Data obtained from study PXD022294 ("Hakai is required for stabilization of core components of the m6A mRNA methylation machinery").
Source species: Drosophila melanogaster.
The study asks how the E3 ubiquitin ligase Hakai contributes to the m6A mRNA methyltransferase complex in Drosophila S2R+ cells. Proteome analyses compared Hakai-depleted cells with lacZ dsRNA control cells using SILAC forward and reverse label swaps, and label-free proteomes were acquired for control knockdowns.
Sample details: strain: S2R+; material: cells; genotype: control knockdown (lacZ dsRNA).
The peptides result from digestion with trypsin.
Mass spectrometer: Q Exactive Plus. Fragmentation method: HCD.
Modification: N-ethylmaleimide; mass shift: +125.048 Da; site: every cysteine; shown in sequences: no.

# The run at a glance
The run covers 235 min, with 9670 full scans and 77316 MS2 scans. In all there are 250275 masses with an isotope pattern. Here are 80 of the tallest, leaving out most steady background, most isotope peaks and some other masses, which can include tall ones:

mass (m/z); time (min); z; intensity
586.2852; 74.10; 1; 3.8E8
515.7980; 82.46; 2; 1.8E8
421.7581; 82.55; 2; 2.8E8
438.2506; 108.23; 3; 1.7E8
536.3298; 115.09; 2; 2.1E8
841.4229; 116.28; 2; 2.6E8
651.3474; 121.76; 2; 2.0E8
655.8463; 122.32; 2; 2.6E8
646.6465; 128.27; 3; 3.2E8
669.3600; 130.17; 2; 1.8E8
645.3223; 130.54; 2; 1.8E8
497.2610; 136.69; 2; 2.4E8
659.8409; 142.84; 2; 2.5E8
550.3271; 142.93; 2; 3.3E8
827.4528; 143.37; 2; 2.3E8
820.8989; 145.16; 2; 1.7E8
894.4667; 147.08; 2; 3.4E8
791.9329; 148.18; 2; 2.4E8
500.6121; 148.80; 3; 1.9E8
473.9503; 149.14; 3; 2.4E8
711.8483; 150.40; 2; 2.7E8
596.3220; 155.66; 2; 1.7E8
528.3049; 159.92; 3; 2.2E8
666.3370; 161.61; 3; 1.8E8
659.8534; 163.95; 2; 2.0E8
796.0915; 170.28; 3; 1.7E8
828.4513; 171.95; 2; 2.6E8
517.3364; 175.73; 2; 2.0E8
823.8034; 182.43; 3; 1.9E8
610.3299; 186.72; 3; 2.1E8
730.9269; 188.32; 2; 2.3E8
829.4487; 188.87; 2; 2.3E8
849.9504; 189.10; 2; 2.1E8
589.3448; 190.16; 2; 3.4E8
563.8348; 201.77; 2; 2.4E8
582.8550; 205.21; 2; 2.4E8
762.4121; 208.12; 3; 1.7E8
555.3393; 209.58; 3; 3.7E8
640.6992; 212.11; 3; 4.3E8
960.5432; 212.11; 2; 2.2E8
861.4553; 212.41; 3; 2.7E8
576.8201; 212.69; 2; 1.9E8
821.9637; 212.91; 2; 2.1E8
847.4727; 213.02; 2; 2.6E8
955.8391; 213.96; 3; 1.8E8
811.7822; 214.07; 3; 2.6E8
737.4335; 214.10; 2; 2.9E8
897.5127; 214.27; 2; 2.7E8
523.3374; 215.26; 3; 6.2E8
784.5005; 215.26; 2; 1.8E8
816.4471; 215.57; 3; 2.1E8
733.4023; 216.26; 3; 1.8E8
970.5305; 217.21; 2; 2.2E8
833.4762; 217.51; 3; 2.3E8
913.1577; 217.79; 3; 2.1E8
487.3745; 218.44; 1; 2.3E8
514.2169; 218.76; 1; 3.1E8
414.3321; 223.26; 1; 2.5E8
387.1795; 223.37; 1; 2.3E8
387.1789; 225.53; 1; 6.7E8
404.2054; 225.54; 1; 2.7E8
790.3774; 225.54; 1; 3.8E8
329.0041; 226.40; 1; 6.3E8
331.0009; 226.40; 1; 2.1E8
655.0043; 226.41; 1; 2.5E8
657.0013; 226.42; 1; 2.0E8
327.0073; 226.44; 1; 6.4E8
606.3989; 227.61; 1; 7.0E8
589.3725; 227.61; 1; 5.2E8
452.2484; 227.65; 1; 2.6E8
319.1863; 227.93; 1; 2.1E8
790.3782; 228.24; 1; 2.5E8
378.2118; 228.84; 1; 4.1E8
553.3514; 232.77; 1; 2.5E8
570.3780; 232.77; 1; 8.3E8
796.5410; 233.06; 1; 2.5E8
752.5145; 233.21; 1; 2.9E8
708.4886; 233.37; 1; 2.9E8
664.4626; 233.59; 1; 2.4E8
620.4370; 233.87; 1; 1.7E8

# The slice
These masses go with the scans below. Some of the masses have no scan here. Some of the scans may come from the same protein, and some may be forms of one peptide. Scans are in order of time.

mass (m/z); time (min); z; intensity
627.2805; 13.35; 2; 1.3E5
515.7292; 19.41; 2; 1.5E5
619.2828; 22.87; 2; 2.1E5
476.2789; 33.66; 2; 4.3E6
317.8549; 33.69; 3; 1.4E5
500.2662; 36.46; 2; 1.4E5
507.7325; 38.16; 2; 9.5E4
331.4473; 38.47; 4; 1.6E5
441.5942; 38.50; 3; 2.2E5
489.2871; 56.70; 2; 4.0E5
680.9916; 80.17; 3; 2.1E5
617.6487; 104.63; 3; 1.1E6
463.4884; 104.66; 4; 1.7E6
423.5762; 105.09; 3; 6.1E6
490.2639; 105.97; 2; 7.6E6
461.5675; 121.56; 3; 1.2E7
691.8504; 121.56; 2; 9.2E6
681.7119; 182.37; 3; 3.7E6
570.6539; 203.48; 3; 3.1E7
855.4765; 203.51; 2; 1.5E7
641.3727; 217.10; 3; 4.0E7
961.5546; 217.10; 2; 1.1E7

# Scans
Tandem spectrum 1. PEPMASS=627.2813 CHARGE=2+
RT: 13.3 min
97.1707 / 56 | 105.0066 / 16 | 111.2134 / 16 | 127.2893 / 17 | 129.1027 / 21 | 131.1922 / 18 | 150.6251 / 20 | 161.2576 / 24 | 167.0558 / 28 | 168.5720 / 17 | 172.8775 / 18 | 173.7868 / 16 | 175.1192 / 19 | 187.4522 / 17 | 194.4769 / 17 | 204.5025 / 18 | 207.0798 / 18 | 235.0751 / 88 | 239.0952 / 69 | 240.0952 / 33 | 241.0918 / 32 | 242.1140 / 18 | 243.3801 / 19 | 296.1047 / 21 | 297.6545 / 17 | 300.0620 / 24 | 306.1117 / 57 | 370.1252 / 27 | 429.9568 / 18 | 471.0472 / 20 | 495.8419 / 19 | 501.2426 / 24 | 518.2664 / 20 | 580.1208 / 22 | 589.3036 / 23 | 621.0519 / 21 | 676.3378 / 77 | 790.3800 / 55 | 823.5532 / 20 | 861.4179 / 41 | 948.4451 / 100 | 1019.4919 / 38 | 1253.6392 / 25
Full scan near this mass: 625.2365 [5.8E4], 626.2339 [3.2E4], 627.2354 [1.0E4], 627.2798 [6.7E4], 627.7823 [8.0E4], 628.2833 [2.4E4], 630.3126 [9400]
Rank 1: M(ox)SASANSATQNR (high, 99%)
Protein: Zinc-finger protein at 72D, isoform B (Zn72D, Q86BI3)
Peak labels:
- 175.1192: y1
- 207.0798: a2
- 235.0751: b2
- 242.1140: b3-CH4SO
- 306.1117: b3
- 501.2426: y4-NH3
- 518.2664: y4
- 589.3036: y5
- 676.3378: y6
- 790.3800: y7
- 861.4179: y8
- 948.4451: y9
- 1019.4919: y10

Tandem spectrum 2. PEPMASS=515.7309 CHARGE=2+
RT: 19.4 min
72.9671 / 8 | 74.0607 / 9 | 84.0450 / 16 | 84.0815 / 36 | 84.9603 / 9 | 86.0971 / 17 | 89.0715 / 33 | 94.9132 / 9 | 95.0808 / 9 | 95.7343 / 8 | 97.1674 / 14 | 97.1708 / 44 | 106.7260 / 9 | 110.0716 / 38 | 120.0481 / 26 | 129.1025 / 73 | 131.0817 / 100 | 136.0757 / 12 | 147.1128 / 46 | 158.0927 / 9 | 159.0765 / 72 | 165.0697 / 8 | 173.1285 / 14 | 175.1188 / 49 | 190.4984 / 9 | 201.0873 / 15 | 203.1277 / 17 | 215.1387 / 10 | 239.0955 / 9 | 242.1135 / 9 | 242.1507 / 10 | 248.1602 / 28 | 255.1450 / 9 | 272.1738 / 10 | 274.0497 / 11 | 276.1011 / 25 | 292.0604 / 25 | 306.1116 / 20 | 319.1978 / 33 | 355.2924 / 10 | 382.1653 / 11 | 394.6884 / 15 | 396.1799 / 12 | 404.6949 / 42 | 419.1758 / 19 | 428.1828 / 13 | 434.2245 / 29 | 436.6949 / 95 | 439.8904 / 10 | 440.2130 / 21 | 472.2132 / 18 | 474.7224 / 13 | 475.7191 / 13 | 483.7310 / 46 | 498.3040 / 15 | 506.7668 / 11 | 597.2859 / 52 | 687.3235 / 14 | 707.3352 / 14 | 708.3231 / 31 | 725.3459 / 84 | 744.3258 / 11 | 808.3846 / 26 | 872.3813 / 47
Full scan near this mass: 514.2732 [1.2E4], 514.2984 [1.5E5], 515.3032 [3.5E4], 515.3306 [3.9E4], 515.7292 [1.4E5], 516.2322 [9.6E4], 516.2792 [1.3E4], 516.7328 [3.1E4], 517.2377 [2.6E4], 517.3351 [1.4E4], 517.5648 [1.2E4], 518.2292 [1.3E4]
Rank 1: SAM(ox)QYDATK (high, 99%)
Protein: Zinc-finger protein at 72D, isoform B (Zn72D, Q86BI3)
Peak labels:
- 74.0607: imm. T
- 84.0450: imm. Q-NH3
- 84.0815: imm. K-NH3
- 129.1025: y1-H2O
- 131.0817: a2
- 136.0757: imm. Y
- 147.1128: y1
- 159.0765: b2
- 242.1135: b3-CH4SO
- 248.1602: y2
- 276.1011: int M(ox)Q
- 306.1116: b3
- 319.1978: y3
- 404.6949: y7-CH4SO++
- 428.1828: y7-NH3++
- 434.2245: y4
- 436.6949: y7++
- 440.2130: y8-CH4SO++
- 472.2132: y8++
- 483.7310: p-CH4SO++
- 597.2859: y5
- 707.3352: y6-H2O
- 708.3231: y6-NH3
- 725.3459: y6
- 808.3846: y7-CH4SO
- 872.3813: y7

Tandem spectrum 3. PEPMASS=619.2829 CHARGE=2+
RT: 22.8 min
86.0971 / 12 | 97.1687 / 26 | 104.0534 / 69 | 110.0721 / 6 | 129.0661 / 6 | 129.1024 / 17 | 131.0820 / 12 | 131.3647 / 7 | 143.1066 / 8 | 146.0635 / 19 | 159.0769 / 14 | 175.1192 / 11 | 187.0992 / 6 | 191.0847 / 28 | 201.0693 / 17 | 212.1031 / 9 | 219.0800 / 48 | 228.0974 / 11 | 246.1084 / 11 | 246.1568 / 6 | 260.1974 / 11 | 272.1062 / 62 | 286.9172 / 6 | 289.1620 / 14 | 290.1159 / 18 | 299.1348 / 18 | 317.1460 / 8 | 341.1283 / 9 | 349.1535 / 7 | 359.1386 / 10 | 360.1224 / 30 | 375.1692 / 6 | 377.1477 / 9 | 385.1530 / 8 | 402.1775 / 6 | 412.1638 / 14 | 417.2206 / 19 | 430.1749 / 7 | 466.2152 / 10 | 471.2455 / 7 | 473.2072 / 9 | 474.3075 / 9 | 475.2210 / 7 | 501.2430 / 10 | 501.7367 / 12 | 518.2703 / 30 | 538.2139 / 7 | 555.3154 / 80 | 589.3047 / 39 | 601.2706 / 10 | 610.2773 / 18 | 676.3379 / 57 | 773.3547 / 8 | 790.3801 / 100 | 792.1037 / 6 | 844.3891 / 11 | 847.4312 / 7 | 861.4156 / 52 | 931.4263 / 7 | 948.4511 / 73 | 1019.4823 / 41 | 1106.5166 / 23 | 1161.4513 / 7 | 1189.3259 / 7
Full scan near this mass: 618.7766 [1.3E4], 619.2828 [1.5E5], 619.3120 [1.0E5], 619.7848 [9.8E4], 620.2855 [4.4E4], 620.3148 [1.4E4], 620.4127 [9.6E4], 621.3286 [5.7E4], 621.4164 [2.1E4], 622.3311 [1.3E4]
Relative to scan 1, the neutral mass is about 16.00 Da lighter. Recurring here: that scan's y1, y4, y5, y6, y7, y8, y9 and y10. Moved by the same mass: scan 1's b2 to 219.0800, b3 to 290.1159.
Rank 1: MSASANSATQNR (high, 99%)
Protein: Zinc-finger protein at 72D, isoform B (Zn72D, Q86BI3)
Peak labels:
- 104.0534: imm. M
- 131.0820: int SA-CO
- 159.0769: int SA
- 175.1192: y1
- 191.0847: a2
- 201.0693: b2-H2O
- 219.0800: b2
- 228.0974: int SAS-H2O
- 246.1084: int SAS
- 272.1062: b3-H2O
- 289.1620: y2
- 290.1159: b3
- 317.1460: int SASA
- 349.1535: a4
- 359.1386: b4-H2O
- 377.1477: b4
- 417.2206: y3
- 430.1749: b5-H2O
- 466.2152: y9-NH3++
- 501.2430: y4-NH3
- 501.7367: y10-NH3++
- 518.2703: y4
- 589.3047: y5
- 610.2773: p-H2O++
- 676.3379: y6
- 773.3547: y7-NH3
- 790.3801: y7
- 844.3891: y8-NH3
- 861.4156: y8
- 931.4263: y9-NH3
- 948.4511: y9
- 1019.4823: y10
- 1106.5166: y11

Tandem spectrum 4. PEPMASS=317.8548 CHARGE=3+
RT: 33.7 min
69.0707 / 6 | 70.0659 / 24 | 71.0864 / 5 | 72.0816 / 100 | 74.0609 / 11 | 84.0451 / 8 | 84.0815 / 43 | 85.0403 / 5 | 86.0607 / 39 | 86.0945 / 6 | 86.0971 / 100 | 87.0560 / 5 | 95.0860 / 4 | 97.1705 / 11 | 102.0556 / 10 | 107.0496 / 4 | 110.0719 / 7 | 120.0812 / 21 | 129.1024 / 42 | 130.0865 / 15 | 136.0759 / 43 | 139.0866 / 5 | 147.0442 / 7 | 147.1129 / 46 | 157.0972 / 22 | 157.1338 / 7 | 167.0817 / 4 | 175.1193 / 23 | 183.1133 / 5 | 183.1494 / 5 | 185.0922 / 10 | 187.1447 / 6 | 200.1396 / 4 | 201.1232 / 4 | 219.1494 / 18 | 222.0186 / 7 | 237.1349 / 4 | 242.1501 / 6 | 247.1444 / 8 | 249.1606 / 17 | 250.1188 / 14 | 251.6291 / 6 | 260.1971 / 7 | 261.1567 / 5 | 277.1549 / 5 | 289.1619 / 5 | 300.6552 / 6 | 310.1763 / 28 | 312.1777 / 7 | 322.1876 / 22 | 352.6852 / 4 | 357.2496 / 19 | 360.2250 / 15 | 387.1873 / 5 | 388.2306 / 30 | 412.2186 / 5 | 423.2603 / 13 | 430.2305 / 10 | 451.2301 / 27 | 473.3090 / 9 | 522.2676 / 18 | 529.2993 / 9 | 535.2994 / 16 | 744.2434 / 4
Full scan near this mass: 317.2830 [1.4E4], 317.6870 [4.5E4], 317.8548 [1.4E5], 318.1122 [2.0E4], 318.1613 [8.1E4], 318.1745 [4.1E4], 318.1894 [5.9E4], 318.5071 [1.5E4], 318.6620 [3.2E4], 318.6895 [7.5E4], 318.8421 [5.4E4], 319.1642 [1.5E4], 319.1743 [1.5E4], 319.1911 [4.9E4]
Rank 1: KATEVIYK (high, 98%)
Protein: ADP,ATP carrier protein (sesB, Q26365)
Peak labels:
- 72.0816: imm. V
- 74.0609: y1++
- 84.0451: imm. E-H2O
- 84.0815: imm. K-NH3
- 86.0971: imm. L/I
- 102.0556: imm. E
- 129.1024: y1-H2O
- 130.0865: y1-NH3
- 136.0759: imm. Y
- 147.1129: y1
- 183.1133: b2-NH3
- 200.1396: b2
- 310.1763: y2
- 312.1777: p-NH3+++
- 412.2186: b4-H2O
- 423.2603: y3
- 430.2305: b4
- 529.2993: b5

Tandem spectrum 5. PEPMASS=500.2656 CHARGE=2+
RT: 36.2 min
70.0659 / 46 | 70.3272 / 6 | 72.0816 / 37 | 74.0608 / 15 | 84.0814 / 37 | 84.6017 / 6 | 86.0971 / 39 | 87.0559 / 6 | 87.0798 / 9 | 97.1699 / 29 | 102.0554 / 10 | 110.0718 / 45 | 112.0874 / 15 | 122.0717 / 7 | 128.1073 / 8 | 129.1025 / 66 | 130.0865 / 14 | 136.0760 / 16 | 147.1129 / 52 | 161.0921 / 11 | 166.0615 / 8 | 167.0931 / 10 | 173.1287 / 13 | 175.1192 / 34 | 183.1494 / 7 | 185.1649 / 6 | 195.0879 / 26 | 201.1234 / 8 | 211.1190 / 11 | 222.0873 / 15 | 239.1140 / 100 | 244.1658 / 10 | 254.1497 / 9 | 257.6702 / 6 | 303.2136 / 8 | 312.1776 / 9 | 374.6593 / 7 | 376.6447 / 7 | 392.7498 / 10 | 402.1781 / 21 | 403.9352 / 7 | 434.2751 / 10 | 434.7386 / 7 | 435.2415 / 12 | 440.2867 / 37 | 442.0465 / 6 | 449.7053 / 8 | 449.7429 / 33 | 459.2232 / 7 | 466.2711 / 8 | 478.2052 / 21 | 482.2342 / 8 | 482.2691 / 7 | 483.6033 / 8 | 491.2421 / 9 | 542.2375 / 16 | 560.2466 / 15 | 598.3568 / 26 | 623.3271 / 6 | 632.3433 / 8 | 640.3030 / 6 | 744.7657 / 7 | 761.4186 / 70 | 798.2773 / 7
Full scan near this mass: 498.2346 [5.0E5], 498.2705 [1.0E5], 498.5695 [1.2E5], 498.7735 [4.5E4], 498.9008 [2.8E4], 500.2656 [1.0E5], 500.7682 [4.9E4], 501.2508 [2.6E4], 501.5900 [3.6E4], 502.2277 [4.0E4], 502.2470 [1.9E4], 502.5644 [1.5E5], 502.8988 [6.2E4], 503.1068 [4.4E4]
Rank 1: THYSAPPVK (high, 99%)
Protein: Zinc-finger protein at 72D, isoform B (Zn72D, Q86BI3)
Peak labels:
- 70.0659: imm. P
- 72.0816: imm. V
- 74.0608: a1
- 84.0814: imm. K-NH3
- 110.0718: imm. H
- 129.1025: y1-H2O
- 130.0865: y1-NH3
- 136.0760: imm. Y
- 147.1129: y1
- 211.1190: a2
- 239.1140: b2
- 402.1781: b3
- 440.2867: y4
- 449.7429: y8++
- 542.2375: b5-H2O
- 560.2466: b5
- 598.3568: y6
- 761.4186: y7

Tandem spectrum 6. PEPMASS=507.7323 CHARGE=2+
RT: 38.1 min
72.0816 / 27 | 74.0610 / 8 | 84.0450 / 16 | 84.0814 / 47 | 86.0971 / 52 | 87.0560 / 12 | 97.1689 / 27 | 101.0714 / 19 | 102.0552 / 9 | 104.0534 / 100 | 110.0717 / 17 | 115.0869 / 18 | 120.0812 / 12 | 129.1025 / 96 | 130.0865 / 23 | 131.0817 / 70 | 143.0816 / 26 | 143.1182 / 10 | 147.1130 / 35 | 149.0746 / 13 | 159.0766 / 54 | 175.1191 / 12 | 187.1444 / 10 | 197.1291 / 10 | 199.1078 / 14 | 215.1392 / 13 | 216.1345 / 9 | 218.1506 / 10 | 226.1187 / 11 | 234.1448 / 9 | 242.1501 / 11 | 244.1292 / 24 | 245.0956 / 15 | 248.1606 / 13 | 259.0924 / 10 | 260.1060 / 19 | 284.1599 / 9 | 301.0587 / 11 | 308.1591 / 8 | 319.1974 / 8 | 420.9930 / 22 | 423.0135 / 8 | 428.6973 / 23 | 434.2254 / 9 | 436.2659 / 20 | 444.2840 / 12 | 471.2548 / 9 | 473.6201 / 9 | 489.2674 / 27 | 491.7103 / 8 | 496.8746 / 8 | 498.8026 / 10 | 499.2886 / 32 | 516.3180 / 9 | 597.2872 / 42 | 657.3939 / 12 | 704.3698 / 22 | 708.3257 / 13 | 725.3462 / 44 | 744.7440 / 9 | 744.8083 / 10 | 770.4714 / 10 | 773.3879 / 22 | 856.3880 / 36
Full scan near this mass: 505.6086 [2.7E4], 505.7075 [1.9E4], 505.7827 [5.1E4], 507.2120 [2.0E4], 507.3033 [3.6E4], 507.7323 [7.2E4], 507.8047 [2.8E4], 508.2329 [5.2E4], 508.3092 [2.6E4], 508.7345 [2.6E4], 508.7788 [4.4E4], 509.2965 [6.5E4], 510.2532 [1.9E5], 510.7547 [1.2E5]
Compared with scan 2, this peptide measures about 16.00 Da lighter. Recurring here: that scan's b2, y1, y2, y3, y4, y5 and y6. Moved by the same mass, divided by the ion's charge: scan 2's y7 to 856.3880, y7++ to 428.6973.
Rank 1: SAMQYDATK (high, 99%)
Protein: Zinc-finger protein at 72D, isoform B (Zn72D, Q86BI3)
Peak labels:
- 74.0610: imm. T
- 84.0450: imm. Q-NH3
- 84.0814: imm. K-NH3
- 101.0714: imm. Q
- 104.0534: imm. M
- 129.1025: y1-H2O
- 130.0865: y1-NH3
- 131.0817: a2
- 147.1130: y1
- 159.0766: b2
- 248.1606: y2
- 319.1974: y3
- 428.6973: y7++
- 434.2254: y4
- 597.2872: y5
- 708.3257: y6-NH3
- 725.3462: y6
- 856.3880: y7

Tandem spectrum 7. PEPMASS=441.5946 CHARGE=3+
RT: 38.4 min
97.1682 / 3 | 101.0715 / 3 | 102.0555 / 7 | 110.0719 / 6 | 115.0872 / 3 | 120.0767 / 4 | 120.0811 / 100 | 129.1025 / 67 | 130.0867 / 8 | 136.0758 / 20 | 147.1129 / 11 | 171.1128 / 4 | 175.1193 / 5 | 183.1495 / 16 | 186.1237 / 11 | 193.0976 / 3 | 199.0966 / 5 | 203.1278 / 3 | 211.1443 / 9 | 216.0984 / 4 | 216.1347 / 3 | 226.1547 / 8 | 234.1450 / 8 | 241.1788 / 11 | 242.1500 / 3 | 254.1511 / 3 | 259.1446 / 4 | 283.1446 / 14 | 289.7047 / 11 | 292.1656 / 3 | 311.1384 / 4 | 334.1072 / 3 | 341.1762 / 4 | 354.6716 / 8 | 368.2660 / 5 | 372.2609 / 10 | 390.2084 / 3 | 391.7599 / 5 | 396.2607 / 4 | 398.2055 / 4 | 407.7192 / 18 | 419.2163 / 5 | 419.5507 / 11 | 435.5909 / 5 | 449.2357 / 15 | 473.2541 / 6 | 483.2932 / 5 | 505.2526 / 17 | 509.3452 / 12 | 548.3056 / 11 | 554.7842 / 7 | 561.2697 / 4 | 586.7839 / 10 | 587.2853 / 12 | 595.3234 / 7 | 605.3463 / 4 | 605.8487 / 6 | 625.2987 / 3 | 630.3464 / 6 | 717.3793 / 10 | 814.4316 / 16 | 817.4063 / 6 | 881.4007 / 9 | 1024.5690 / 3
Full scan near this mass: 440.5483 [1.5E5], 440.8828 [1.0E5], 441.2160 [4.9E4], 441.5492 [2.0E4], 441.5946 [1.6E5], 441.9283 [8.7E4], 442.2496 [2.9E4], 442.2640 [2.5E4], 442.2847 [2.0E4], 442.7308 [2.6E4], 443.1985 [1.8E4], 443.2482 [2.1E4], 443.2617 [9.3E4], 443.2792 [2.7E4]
Rank 1: LGKPIPSEEPKK (high, 99%)
Protein: Zinc-finger protein at 72D, isoform B (Zn72D, Q86BI3)
Peak labels:
- 102.0555: imm. E
- 129.1025: y1-H2O
- 130.0867: y1-NH3
- 147.1129: y1
- 171.1128: b2
- 242.1500: y4-H2O++
- 368.2660: a4
- 372.2609: y3
- 396.2607: b4
- 407.7192: y7++
- 435.5909: p-H2O+++
- 483.2932: y4-H2O
- 509.3452: b5
- 605.3463: y11++
- 630.3464: y5
- 717.3793: y6
- 814.4316: y7
- 1024.5690: y9
Probable second peptide in the scan: FYKDAM(ox)VSQSK, 3+, precursor 440.55. Ions: y2 234.1450, b2 311.1384, y4 449.2357, y5 548.3056, b5 625.2987, y8 881.4007

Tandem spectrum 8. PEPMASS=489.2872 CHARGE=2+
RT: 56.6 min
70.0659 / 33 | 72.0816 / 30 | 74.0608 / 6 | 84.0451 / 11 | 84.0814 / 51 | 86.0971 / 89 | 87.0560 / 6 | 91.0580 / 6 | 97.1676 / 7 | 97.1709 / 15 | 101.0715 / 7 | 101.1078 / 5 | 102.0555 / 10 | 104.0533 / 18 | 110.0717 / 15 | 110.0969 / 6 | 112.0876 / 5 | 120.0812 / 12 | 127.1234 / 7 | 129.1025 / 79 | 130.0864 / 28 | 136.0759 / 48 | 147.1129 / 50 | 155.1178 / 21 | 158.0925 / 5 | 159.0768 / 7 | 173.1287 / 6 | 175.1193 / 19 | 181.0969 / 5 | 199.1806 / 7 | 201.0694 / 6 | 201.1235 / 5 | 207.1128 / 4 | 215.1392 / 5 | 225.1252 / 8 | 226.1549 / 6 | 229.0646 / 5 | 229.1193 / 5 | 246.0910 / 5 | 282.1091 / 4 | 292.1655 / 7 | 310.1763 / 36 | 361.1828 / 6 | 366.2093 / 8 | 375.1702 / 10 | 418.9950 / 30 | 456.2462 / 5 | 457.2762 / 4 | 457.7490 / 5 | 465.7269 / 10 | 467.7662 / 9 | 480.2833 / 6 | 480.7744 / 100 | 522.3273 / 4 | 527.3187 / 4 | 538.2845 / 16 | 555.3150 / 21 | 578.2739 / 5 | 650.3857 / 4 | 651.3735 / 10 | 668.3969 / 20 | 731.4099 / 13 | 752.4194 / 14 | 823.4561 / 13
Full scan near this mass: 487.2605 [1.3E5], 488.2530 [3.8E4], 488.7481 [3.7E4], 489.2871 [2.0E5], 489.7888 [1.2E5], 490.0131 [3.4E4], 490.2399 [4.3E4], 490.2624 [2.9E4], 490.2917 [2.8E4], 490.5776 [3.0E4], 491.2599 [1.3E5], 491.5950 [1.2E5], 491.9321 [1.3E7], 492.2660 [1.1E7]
Relative to scan 4, this peptide measures about 26.02 Da heavier. Recurring here: scan 4's y1 and y2. Shifted by that mass: that scan's b2 to 226.1549, b4 to 456.2462, b5 to 555.3150.
Rank 1: (+26)-KATEVIYK (fairly high, 90%)
Protein: ADP,ATP carrier protein (sesB, Q26365)
Peak labels:
- 72.0816: imm. V
- 74.0608: imm. T
- 84.0451: imm. E-H2O
- 84.0814: imm. K-NH3
- 86.0971: imm. L/I
- 101.1078: imm. K
- 102.0555: imm. E
- 127.1234: a1
- 129.1025: y1-H2O
- 130.0864: y1-NH3
- 136.0759: imm. Y
- 147.1129: y1
- 155.1178: b1
- 201.1235: int EV-CO
- 226.1549: b2
- 229.1193: int EV
- 292.1655: y2-H2O
- 310.1763: y2
- 456.2462: b4
- 480.2833: p-H2O++
- 480.7744: p-NH3++
- 522.3273: y4
- 527.3187: a5
- 538.2845: b5-NH3
- 555.3150: b5
- 650.3857: b6-H2O
- 651.3735: y5
- 668.3969: b6
- 752.4194: y6
- 823.4561: y7

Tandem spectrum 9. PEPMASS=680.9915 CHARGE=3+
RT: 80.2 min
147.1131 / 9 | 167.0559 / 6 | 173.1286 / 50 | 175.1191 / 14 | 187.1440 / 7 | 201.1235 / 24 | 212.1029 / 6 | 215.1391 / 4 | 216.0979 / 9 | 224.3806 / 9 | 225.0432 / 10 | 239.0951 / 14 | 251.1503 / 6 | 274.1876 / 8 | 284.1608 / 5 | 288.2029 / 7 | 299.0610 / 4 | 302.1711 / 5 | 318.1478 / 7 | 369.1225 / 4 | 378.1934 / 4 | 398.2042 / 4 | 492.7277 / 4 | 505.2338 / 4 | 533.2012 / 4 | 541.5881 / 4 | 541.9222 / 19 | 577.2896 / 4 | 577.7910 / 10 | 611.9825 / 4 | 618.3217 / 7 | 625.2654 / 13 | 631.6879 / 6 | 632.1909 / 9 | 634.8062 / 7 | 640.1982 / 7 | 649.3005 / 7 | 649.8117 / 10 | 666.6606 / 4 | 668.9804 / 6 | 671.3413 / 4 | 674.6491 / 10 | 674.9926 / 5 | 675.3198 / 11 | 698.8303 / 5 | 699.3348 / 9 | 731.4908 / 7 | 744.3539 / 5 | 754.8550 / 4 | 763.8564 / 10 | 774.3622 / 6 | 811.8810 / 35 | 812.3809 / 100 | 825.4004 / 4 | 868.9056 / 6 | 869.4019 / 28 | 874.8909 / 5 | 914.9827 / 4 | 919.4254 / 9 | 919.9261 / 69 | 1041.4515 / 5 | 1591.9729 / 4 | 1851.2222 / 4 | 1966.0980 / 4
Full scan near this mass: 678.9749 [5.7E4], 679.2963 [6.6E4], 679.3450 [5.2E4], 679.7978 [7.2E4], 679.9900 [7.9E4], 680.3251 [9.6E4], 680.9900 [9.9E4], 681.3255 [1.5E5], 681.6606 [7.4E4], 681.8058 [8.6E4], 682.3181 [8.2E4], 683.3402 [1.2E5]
Rank 1: RTEDEIIAEDNHIDTNR (medium, 80%)
Protein: GH07444p (Dmel\CG1309, Q9VZF1), if the peptide is right
Peak labels:
- 175.1191: y1
- 378.1934: y6++
- 492.7277: y8++
- 505.2338: y4
- 618.3217: y5
- 674.9926: p-H2O+++
- 675.3198: p-NH3+++
- 744.3539: b6

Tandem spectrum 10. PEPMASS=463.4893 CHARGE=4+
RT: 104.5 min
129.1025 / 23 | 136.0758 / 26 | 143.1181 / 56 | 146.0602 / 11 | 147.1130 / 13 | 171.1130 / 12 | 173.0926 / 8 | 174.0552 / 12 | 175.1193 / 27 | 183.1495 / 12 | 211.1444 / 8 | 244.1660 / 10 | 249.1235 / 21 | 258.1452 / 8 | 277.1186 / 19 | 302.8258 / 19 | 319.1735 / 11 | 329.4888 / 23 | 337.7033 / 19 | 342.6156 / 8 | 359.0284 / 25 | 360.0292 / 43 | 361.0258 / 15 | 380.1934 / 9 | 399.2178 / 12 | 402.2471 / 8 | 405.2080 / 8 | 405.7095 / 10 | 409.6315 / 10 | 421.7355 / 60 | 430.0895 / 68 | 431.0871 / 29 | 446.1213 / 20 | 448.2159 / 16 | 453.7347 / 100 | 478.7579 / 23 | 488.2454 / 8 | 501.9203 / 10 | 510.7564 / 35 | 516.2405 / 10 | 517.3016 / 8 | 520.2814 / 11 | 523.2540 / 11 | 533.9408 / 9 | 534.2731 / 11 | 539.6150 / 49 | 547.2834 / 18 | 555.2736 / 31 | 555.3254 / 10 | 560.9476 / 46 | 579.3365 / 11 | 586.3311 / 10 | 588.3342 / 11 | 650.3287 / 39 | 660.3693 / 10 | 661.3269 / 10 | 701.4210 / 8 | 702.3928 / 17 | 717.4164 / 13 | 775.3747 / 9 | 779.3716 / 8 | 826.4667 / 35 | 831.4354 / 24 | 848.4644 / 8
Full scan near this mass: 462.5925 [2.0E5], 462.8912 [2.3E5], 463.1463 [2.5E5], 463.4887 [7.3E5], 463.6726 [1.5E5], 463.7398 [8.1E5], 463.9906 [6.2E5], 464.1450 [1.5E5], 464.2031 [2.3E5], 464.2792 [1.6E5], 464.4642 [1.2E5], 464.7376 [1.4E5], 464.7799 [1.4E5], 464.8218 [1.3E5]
Rank 1: GLIRDFENPARPM(ox)YR (high, 99%)
Protein: Protein ROP (Rop, Q07327)
Peak labels:
- 136.0758: imm. Y
- 143.1181: a2
- 171.1130: b2
- 175.1193: y1
- 302.8258: y7+++
- 405.2080: y6++
- 421.7355: y7-CH4SO++
- 453.7347: y7++
- 478.7579: y8-CH4SO++
- 510.7564: y8++
- 523.2540: y12+++
- 555.3254: b5
- 560.9476: y13+++
- 702.3928: b6
- 775.3747: y12-H2O++
- 831.4354: b7

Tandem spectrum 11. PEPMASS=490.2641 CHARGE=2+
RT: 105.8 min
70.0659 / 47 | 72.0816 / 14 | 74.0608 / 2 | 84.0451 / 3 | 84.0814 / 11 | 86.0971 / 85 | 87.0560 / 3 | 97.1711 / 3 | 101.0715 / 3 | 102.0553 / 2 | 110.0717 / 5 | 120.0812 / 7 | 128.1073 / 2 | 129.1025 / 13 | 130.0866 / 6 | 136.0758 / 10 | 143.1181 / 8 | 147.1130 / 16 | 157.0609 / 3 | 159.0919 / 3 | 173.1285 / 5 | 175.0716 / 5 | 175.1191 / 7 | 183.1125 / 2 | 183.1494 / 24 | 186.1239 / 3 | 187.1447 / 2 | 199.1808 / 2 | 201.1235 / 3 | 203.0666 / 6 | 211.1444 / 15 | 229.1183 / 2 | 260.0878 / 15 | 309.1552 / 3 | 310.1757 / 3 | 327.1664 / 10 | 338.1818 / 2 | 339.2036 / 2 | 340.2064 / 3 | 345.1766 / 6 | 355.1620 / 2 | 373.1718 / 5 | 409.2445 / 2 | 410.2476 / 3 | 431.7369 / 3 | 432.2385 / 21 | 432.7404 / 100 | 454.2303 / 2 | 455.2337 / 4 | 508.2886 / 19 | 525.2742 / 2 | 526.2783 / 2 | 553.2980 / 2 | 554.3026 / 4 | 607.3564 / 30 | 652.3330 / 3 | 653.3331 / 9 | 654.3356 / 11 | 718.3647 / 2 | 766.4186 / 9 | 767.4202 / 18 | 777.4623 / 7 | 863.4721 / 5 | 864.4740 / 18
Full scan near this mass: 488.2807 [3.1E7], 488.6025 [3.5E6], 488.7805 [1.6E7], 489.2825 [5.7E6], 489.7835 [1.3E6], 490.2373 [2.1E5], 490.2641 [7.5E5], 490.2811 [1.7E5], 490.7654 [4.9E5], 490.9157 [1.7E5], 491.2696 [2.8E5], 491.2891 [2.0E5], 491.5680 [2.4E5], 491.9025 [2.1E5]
Rank 1: SDGIVGLYR (high, 99%)
Protein: ADP,ATP carrier protein (sesB, Q26365)
Peak labels:
- 72.0816: imm. V
- 86.0971: imm. L/I
- 136.0758: imm. Y
- 175.0716: a2
- 175.1191: y1
- 203.0666: b2
- 260.0878: b3
- 338.1818: y2
- 345.1766: a4
- 355.1620: b4-H2O
- 373.1718: b4
- 454.2303: b5-H2O
- 508.2886: y4
- 607.3564: y5
- 777.4623: y7

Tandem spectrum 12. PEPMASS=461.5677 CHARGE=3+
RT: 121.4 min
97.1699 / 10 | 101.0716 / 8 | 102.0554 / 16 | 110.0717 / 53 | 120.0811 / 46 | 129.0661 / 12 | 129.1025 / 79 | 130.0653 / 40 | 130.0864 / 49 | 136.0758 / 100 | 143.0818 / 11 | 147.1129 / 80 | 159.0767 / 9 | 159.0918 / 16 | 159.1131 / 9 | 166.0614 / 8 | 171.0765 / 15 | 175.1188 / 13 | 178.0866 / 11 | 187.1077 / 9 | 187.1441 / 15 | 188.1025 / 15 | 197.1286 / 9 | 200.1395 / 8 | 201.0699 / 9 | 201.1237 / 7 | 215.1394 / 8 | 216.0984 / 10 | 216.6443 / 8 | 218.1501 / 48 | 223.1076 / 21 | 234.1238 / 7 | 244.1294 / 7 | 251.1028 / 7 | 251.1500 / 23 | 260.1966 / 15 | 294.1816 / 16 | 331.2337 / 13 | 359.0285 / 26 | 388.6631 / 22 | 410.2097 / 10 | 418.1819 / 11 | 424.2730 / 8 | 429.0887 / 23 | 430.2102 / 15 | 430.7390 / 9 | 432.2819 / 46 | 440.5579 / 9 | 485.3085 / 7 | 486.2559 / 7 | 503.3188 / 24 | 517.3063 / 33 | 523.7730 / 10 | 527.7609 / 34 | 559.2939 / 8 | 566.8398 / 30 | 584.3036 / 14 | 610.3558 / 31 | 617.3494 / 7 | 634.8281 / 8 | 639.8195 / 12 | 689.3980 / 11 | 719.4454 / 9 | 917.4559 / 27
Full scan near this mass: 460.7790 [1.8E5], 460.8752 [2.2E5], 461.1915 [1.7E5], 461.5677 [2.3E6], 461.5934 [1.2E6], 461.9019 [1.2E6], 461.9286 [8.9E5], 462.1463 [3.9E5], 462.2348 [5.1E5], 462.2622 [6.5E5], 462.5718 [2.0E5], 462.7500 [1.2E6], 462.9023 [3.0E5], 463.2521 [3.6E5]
Rank 1: NTLHCWATIAK (high, 99%)
Protein: ADP,ATP carrier protein (sesB, Q26365)
Peak labels:
- 110.0717: imm. H
- 129.1025: y1-H2O
- 130.0864: y1-NH3
- 147.1129: y1
- 159.0918: imm. W
- 188.1025: a2
- 200.1395: y2-H2O
- 201.1237: y2-NH3
- 216.0984: b2
- 216.6443: y4++
- 218.1501: y2
- 331.2337: y3
- 432.2819: y4
- 485.3085: y5-H2O
- 503.3188: y5
- 527.7609: y8++
- 584.3036: y9++
- 634.8281: y10++
- 689.3980: y6
- 917.4559: y7

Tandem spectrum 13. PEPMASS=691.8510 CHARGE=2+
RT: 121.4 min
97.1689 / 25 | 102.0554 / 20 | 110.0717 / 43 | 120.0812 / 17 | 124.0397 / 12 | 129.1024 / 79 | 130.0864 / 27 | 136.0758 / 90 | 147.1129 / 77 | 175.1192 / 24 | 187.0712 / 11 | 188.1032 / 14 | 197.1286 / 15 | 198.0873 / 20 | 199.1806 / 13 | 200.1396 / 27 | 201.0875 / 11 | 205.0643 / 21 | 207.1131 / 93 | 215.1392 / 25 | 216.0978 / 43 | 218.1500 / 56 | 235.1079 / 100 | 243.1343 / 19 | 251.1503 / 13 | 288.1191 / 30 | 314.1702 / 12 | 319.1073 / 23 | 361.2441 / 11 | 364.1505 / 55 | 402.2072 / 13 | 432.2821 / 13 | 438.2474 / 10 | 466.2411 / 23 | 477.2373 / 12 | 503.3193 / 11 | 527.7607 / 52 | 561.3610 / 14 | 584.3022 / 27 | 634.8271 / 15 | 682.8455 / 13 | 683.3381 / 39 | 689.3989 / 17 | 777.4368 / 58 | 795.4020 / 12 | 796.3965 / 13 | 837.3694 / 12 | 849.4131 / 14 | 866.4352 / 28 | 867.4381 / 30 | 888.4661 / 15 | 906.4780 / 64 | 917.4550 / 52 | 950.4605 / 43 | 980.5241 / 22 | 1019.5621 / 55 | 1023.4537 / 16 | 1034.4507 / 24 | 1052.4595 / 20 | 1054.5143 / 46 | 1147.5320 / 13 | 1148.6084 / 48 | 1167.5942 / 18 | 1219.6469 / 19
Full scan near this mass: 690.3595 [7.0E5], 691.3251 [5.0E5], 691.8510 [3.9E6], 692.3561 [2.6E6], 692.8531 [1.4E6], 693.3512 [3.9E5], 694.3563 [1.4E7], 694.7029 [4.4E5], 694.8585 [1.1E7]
The same neutral mass as scan 12, at another charge and at about the same time. Shared peaks include that scan's y2, y4, y5, y6, y7, y8++, y9++ and y10++.
Rank 1: NTLHCWATIAK (high, 99%)
Protein: ADP,ATP carrier protein (sesB, Q26365)
Peak labels:
- 110.0717: imm. H
- 129.1024: y1-H2O
- 130.0864: y1-NH3
- 147.1129: y1
- 188.1032: a2
- 198.0873: b2-H2O
- 200.1396: y2-H2O
- 216.0978: b2
- 218.1500: y2
- 432.2821: y4
- 438.2474: a4
- 466.2411: b4
- 503.3193: y5
- 527.7607: y8++
- 584.3022: y9++
- 634.8271: y10++
- 682.8455: p-H2O++
- 683.3381: p-NH3++
- 689.3989: y6
- 917.4550: y7
- 1034.4507: b8-H2O
- 1052.4595: b8
- 1054.5143: y8
- 1147.5320: b9-H2O
- 1167.5942: y9

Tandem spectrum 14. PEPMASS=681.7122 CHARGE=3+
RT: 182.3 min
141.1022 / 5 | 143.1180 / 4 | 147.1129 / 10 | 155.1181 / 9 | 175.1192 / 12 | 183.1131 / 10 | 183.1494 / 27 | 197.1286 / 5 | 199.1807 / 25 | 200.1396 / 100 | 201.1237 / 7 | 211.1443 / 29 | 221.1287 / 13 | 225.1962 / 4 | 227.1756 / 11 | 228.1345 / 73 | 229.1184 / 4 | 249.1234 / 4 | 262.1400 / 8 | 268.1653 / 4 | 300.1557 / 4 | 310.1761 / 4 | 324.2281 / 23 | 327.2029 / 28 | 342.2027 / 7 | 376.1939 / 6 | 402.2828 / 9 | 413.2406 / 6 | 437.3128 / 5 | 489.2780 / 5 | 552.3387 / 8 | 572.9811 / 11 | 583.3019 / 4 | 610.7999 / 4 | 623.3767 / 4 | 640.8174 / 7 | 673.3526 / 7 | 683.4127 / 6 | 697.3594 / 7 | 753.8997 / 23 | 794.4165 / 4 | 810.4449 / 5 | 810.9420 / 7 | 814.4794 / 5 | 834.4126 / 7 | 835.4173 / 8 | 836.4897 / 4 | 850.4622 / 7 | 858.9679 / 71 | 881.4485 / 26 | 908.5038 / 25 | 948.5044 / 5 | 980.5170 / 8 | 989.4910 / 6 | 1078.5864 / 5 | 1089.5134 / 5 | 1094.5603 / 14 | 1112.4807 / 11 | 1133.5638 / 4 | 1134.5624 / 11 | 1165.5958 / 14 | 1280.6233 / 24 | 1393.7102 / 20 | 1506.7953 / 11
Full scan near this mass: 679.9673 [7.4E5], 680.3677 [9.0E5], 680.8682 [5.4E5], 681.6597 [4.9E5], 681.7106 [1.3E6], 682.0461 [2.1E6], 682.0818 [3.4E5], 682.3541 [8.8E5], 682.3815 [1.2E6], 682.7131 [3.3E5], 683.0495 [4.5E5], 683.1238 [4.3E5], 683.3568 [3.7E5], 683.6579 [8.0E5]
Rank 1: NIVPILLDANVSNYDKVR (high, 99%)
Protein: Protein ROP (Rop, Q07327)
Peak labels:
- 175.1192: y1
- 183.1494: int PI-CO
- 197.1286: int VP
- 199.1807: int IL-CO
- 200.1396: a2
- 201.1237: int LD-CO
- 211.1443: int PI
- 227.1756: int IL
- 228.1345: b2
- 229.1184: int LD
- 300.1557: int LDA
- 310.1761: b3-NH3
- 324.2281: int PIL
- 327.2029: b3
- 342.2027: int LLD
- 402.2828: y3
- 413.2406: int LLDA
- 437.3128: int PILL
- 552.3387: int PILLD
- 572.9811: y15+++
- 583.3019: y10++
- 623.3767: int PILLDA
- 640.8174: y11++
- 697.3594: y12++
- 753.8997: y13++
- 794.4165: y6
- 810.4449: y14++
- 810.9420: y14++ isotope
- 850.4622: y15-NH3++
- 858.9679: y15++
- 881.4485: y7
- 908.5038: y16++
- 980.5170: y8
- 1094.5603: y9
- 1165.5958: y10
- 1280.6233: y11
- 1393.7102: y12
- 1506.7953: y13

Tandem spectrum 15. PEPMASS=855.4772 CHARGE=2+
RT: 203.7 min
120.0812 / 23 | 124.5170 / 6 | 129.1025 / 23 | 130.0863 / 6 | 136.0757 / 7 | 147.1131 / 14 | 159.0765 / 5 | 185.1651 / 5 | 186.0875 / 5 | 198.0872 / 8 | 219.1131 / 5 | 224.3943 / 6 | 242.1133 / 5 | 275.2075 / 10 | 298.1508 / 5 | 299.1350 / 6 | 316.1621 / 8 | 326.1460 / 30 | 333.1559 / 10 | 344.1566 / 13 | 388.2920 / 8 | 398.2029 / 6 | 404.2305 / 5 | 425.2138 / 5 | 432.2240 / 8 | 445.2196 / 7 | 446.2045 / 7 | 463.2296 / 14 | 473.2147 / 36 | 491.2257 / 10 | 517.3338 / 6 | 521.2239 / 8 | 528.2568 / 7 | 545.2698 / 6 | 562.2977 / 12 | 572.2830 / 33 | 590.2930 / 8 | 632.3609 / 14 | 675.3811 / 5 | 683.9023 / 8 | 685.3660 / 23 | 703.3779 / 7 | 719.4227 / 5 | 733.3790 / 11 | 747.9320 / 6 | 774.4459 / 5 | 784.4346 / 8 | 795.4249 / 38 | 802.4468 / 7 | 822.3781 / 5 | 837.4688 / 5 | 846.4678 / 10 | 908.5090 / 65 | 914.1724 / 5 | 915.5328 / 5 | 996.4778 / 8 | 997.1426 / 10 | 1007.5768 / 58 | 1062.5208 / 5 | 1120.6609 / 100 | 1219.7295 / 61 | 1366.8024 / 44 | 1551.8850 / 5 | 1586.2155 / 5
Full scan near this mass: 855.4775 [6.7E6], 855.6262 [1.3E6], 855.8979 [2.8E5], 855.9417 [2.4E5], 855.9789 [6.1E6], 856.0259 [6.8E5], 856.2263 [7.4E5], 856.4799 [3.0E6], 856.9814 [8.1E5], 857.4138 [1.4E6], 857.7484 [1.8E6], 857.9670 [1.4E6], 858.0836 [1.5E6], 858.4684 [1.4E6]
Rank 1: GTGGAFVLVLYDEIKK (high, 99%)
Protein: ADP,ATP carrier protein (sesB, Q26365)
Peak labels:
- 120.0812: imm. F
- 129.1025: y1-H2O
- 130.0863: y1-NH3
- 136.0757: imm. Y
- 147.1131: y1
- 159.0765: b2
- 186.0875: int GGA
- 198.0872: b3-H2O
- 219.1131: int AF
- 275.2075: y2
- 316.1621: a5
- 326.1460: b5-H2O
- 333.1559: int GGAF
- 344.1566: b5
- 388.2920: y3
- 463.2296: a6
- 473.2147: b6-H2O
- 491.2257: b6
- 517.3338: y4
- 521.2239: int LYDE
- 562.2977: a7
- 572.2830: b7-H2O
- 590.2930: b7
- 632.3609: y5
- 675.3811: a8
- 683.9023: y11++
- 685.3660: b8-H2O
- 703.3779: b8
- 719.4227: y12++
- 747.9320: y13++
- 774.4459: a9
- 784.4346: b9-H2O
- 795.4249: y6
- 802.4468: b9
- 846.4678: p-H2O++
- 908.5090: y7
- 915.5328: b10
- 1007.5768: y8
- 1120.6609: y9
- 1219.7295: y10
- 1366.8024: y11
- 1551.8850: y14

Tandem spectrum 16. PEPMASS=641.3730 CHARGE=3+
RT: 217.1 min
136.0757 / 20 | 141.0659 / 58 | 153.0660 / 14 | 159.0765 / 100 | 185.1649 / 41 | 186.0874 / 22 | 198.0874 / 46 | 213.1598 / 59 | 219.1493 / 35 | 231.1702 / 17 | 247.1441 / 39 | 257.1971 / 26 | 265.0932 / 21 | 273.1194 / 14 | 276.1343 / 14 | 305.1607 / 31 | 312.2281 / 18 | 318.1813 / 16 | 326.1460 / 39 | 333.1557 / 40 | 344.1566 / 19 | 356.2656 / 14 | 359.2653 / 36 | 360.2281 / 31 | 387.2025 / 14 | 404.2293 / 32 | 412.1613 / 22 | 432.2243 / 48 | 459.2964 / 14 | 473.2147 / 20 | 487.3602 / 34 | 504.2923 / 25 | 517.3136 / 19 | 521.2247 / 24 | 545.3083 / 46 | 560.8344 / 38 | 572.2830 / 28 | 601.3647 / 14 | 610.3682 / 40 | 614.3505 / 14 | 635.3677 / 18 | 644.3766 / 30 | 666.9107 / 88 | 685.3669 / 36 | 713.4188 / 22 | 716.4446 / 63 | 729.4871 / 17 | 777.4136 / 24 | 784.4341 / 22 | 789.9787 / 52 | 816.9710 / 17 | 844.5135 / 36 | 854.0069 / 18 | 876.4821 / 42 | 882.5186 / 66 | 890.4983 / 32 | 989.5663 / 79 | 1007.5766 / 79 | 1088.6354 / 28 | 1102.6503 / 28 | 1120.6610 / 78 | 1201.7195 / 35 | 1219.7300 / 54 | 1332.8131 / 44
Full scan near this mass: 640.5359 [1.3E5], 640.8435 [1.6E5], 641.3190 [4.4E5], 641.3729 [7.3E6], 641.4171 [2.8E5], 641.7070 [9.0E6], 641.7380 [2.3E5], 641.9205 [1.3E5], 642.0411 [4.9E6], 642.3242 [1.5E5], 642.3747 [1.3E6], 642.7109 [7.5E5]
Compared with scan 15, the neutral mass is about 212.16 Da heavier. Shared peaks include that scan's b2 and b5. Moved by the same mass: that scan's y1 to 359.2653 (y3 here), y2 to 487.3602 (y4 here), y4 to 729.4871 (y6 here), y5 to 844.5135 (y7 here), y6 to 1007.5766 (y8 here).
Rank 1: GTGGAFVLVLYDEIKKVL (high, 99%)
Protein: ADP,ATP carrier protein (sesB, Q26365)
Peak labels:
- 136.0757: imm. Y
- 141.0659: b2-H2O
- 159.0765: b2
- 186.0874: int GGA
- 198.0874: b3-H2O
- 213.1598: y2-H2O
- 219.1493: int FV-CO
- 231.1702: y2
- 247.1441: int FV
- 257.1971: int KK
- 273.1194: b4
- 276.1343: int GAF
- 312.2281: int VLV
- 318.1813: int AFV
- 326.1460: b5-H2O
- 333.1557: int GGAF
- 344.1566: b5
- 356.2656: int KKV
- 359.2653: y3
- 360.2281: int FVL
- 459.2964: int FVLV
- 473.2147: b6-H2O
- 487.3602: y4
- 504.2923: y8++
- 521.2247: int LYDE
- 560.8344: y9++
- 572.2830: b7-H2O
- 601.3647: y10-H2O++
- 610.3682: y10++
- 635.3677: p-H2O+++
- 666.9107: y11++
- 685.3669: b8-H2O
- 716.4446: y12++
- 729.4871: y6
- 784.4341: b9-H2O
- 789.9787: y13++
- 844.5135: y7
- 854.0069: y15++
- 882.5186: y16++
- 989.5663: y8-H2O
- 1007.5766: y8
- 1102.6503: y9-H2O
- 1120.6610: y9
- 1201.7195: y10-H2O
- 1219.7300: y10
- 1332.8131: y11

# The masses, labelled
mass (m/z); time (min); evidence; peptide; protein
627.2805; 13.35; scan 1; M(ox)SASANSATQNR; Zn72D
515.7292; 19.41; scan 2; SAM(ox)QYDATK; Zn72D
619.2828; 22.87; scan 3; MSASANSATQNR; Zn72D
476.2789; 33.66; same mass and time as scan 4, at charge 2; KATEVIYK; sesB
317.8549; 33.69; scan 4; KATEVIYK; sesB
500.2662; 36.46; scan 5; THYSAPPVK; Zn72D
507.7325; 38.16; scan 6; SAMQYDATK; Zn72D
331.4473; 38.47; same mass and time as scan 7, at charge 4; LGKPIPSEEPKK; Zn72D
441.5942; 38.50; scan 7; LGKPIPSEEPKK; Zn72D
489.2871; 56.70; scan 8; (+26)-KATEVIYK; sesB
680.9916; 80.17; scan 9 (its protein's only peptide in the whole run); RTEDEIIAEDNHIDTNR (uncertain); GH07444p (Q9VZF1), if the peptide is right (rests on one peptide)
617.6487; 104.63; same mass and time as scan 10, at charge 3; GLIRDFENPARPM(ox)YR; Rop
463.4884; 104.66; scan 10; GLIRDFENPARPM(ox)YR; Rop
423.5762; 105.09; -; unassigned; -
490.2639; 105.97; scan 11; SDGIVGLYR; sesB
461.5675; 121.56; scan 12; NTLHCWATIAK; sesB
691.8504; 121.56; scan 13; NTLHCWATIAK; sesB
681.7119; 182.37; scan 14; NIVPILLDANVSNYDKVR; Rop
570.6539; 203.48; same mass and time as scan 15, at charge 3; GTGGAFVLVLYDEIKK; sesB
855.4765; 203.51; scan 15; GTGGAFVLVLYDEIKK; sesB
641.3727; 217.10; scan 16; GTGGAFVLVLYDEIKKVL; sesB
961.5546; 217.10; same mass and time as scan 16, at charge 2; GTGGAFVLVLYDEIKKVL; sesB

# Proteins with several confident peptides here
- Scans 1, 2, 3, 5, 6 and 7: 4 peptides of Zinc-finger protein at 72D, isoform B (Zn72D, Q86BI3). These scans cover residues 76-84, 106-114, 238-249 and 287-298 of its 884 residues.
- Scans 4, 8, 11, 12, 13, 15 and 16: 5 peptides of ADP,ATP carrier protein (sesB, Q26365). These scans cover residues 181-189, 259-277 and 295-312 of its 312 residues.
- Scans 10 and 14: 2 peptides of Protein ROP (Rop, Q07327). These scans cover residues 97-111 and 398-415 of its 597 residues.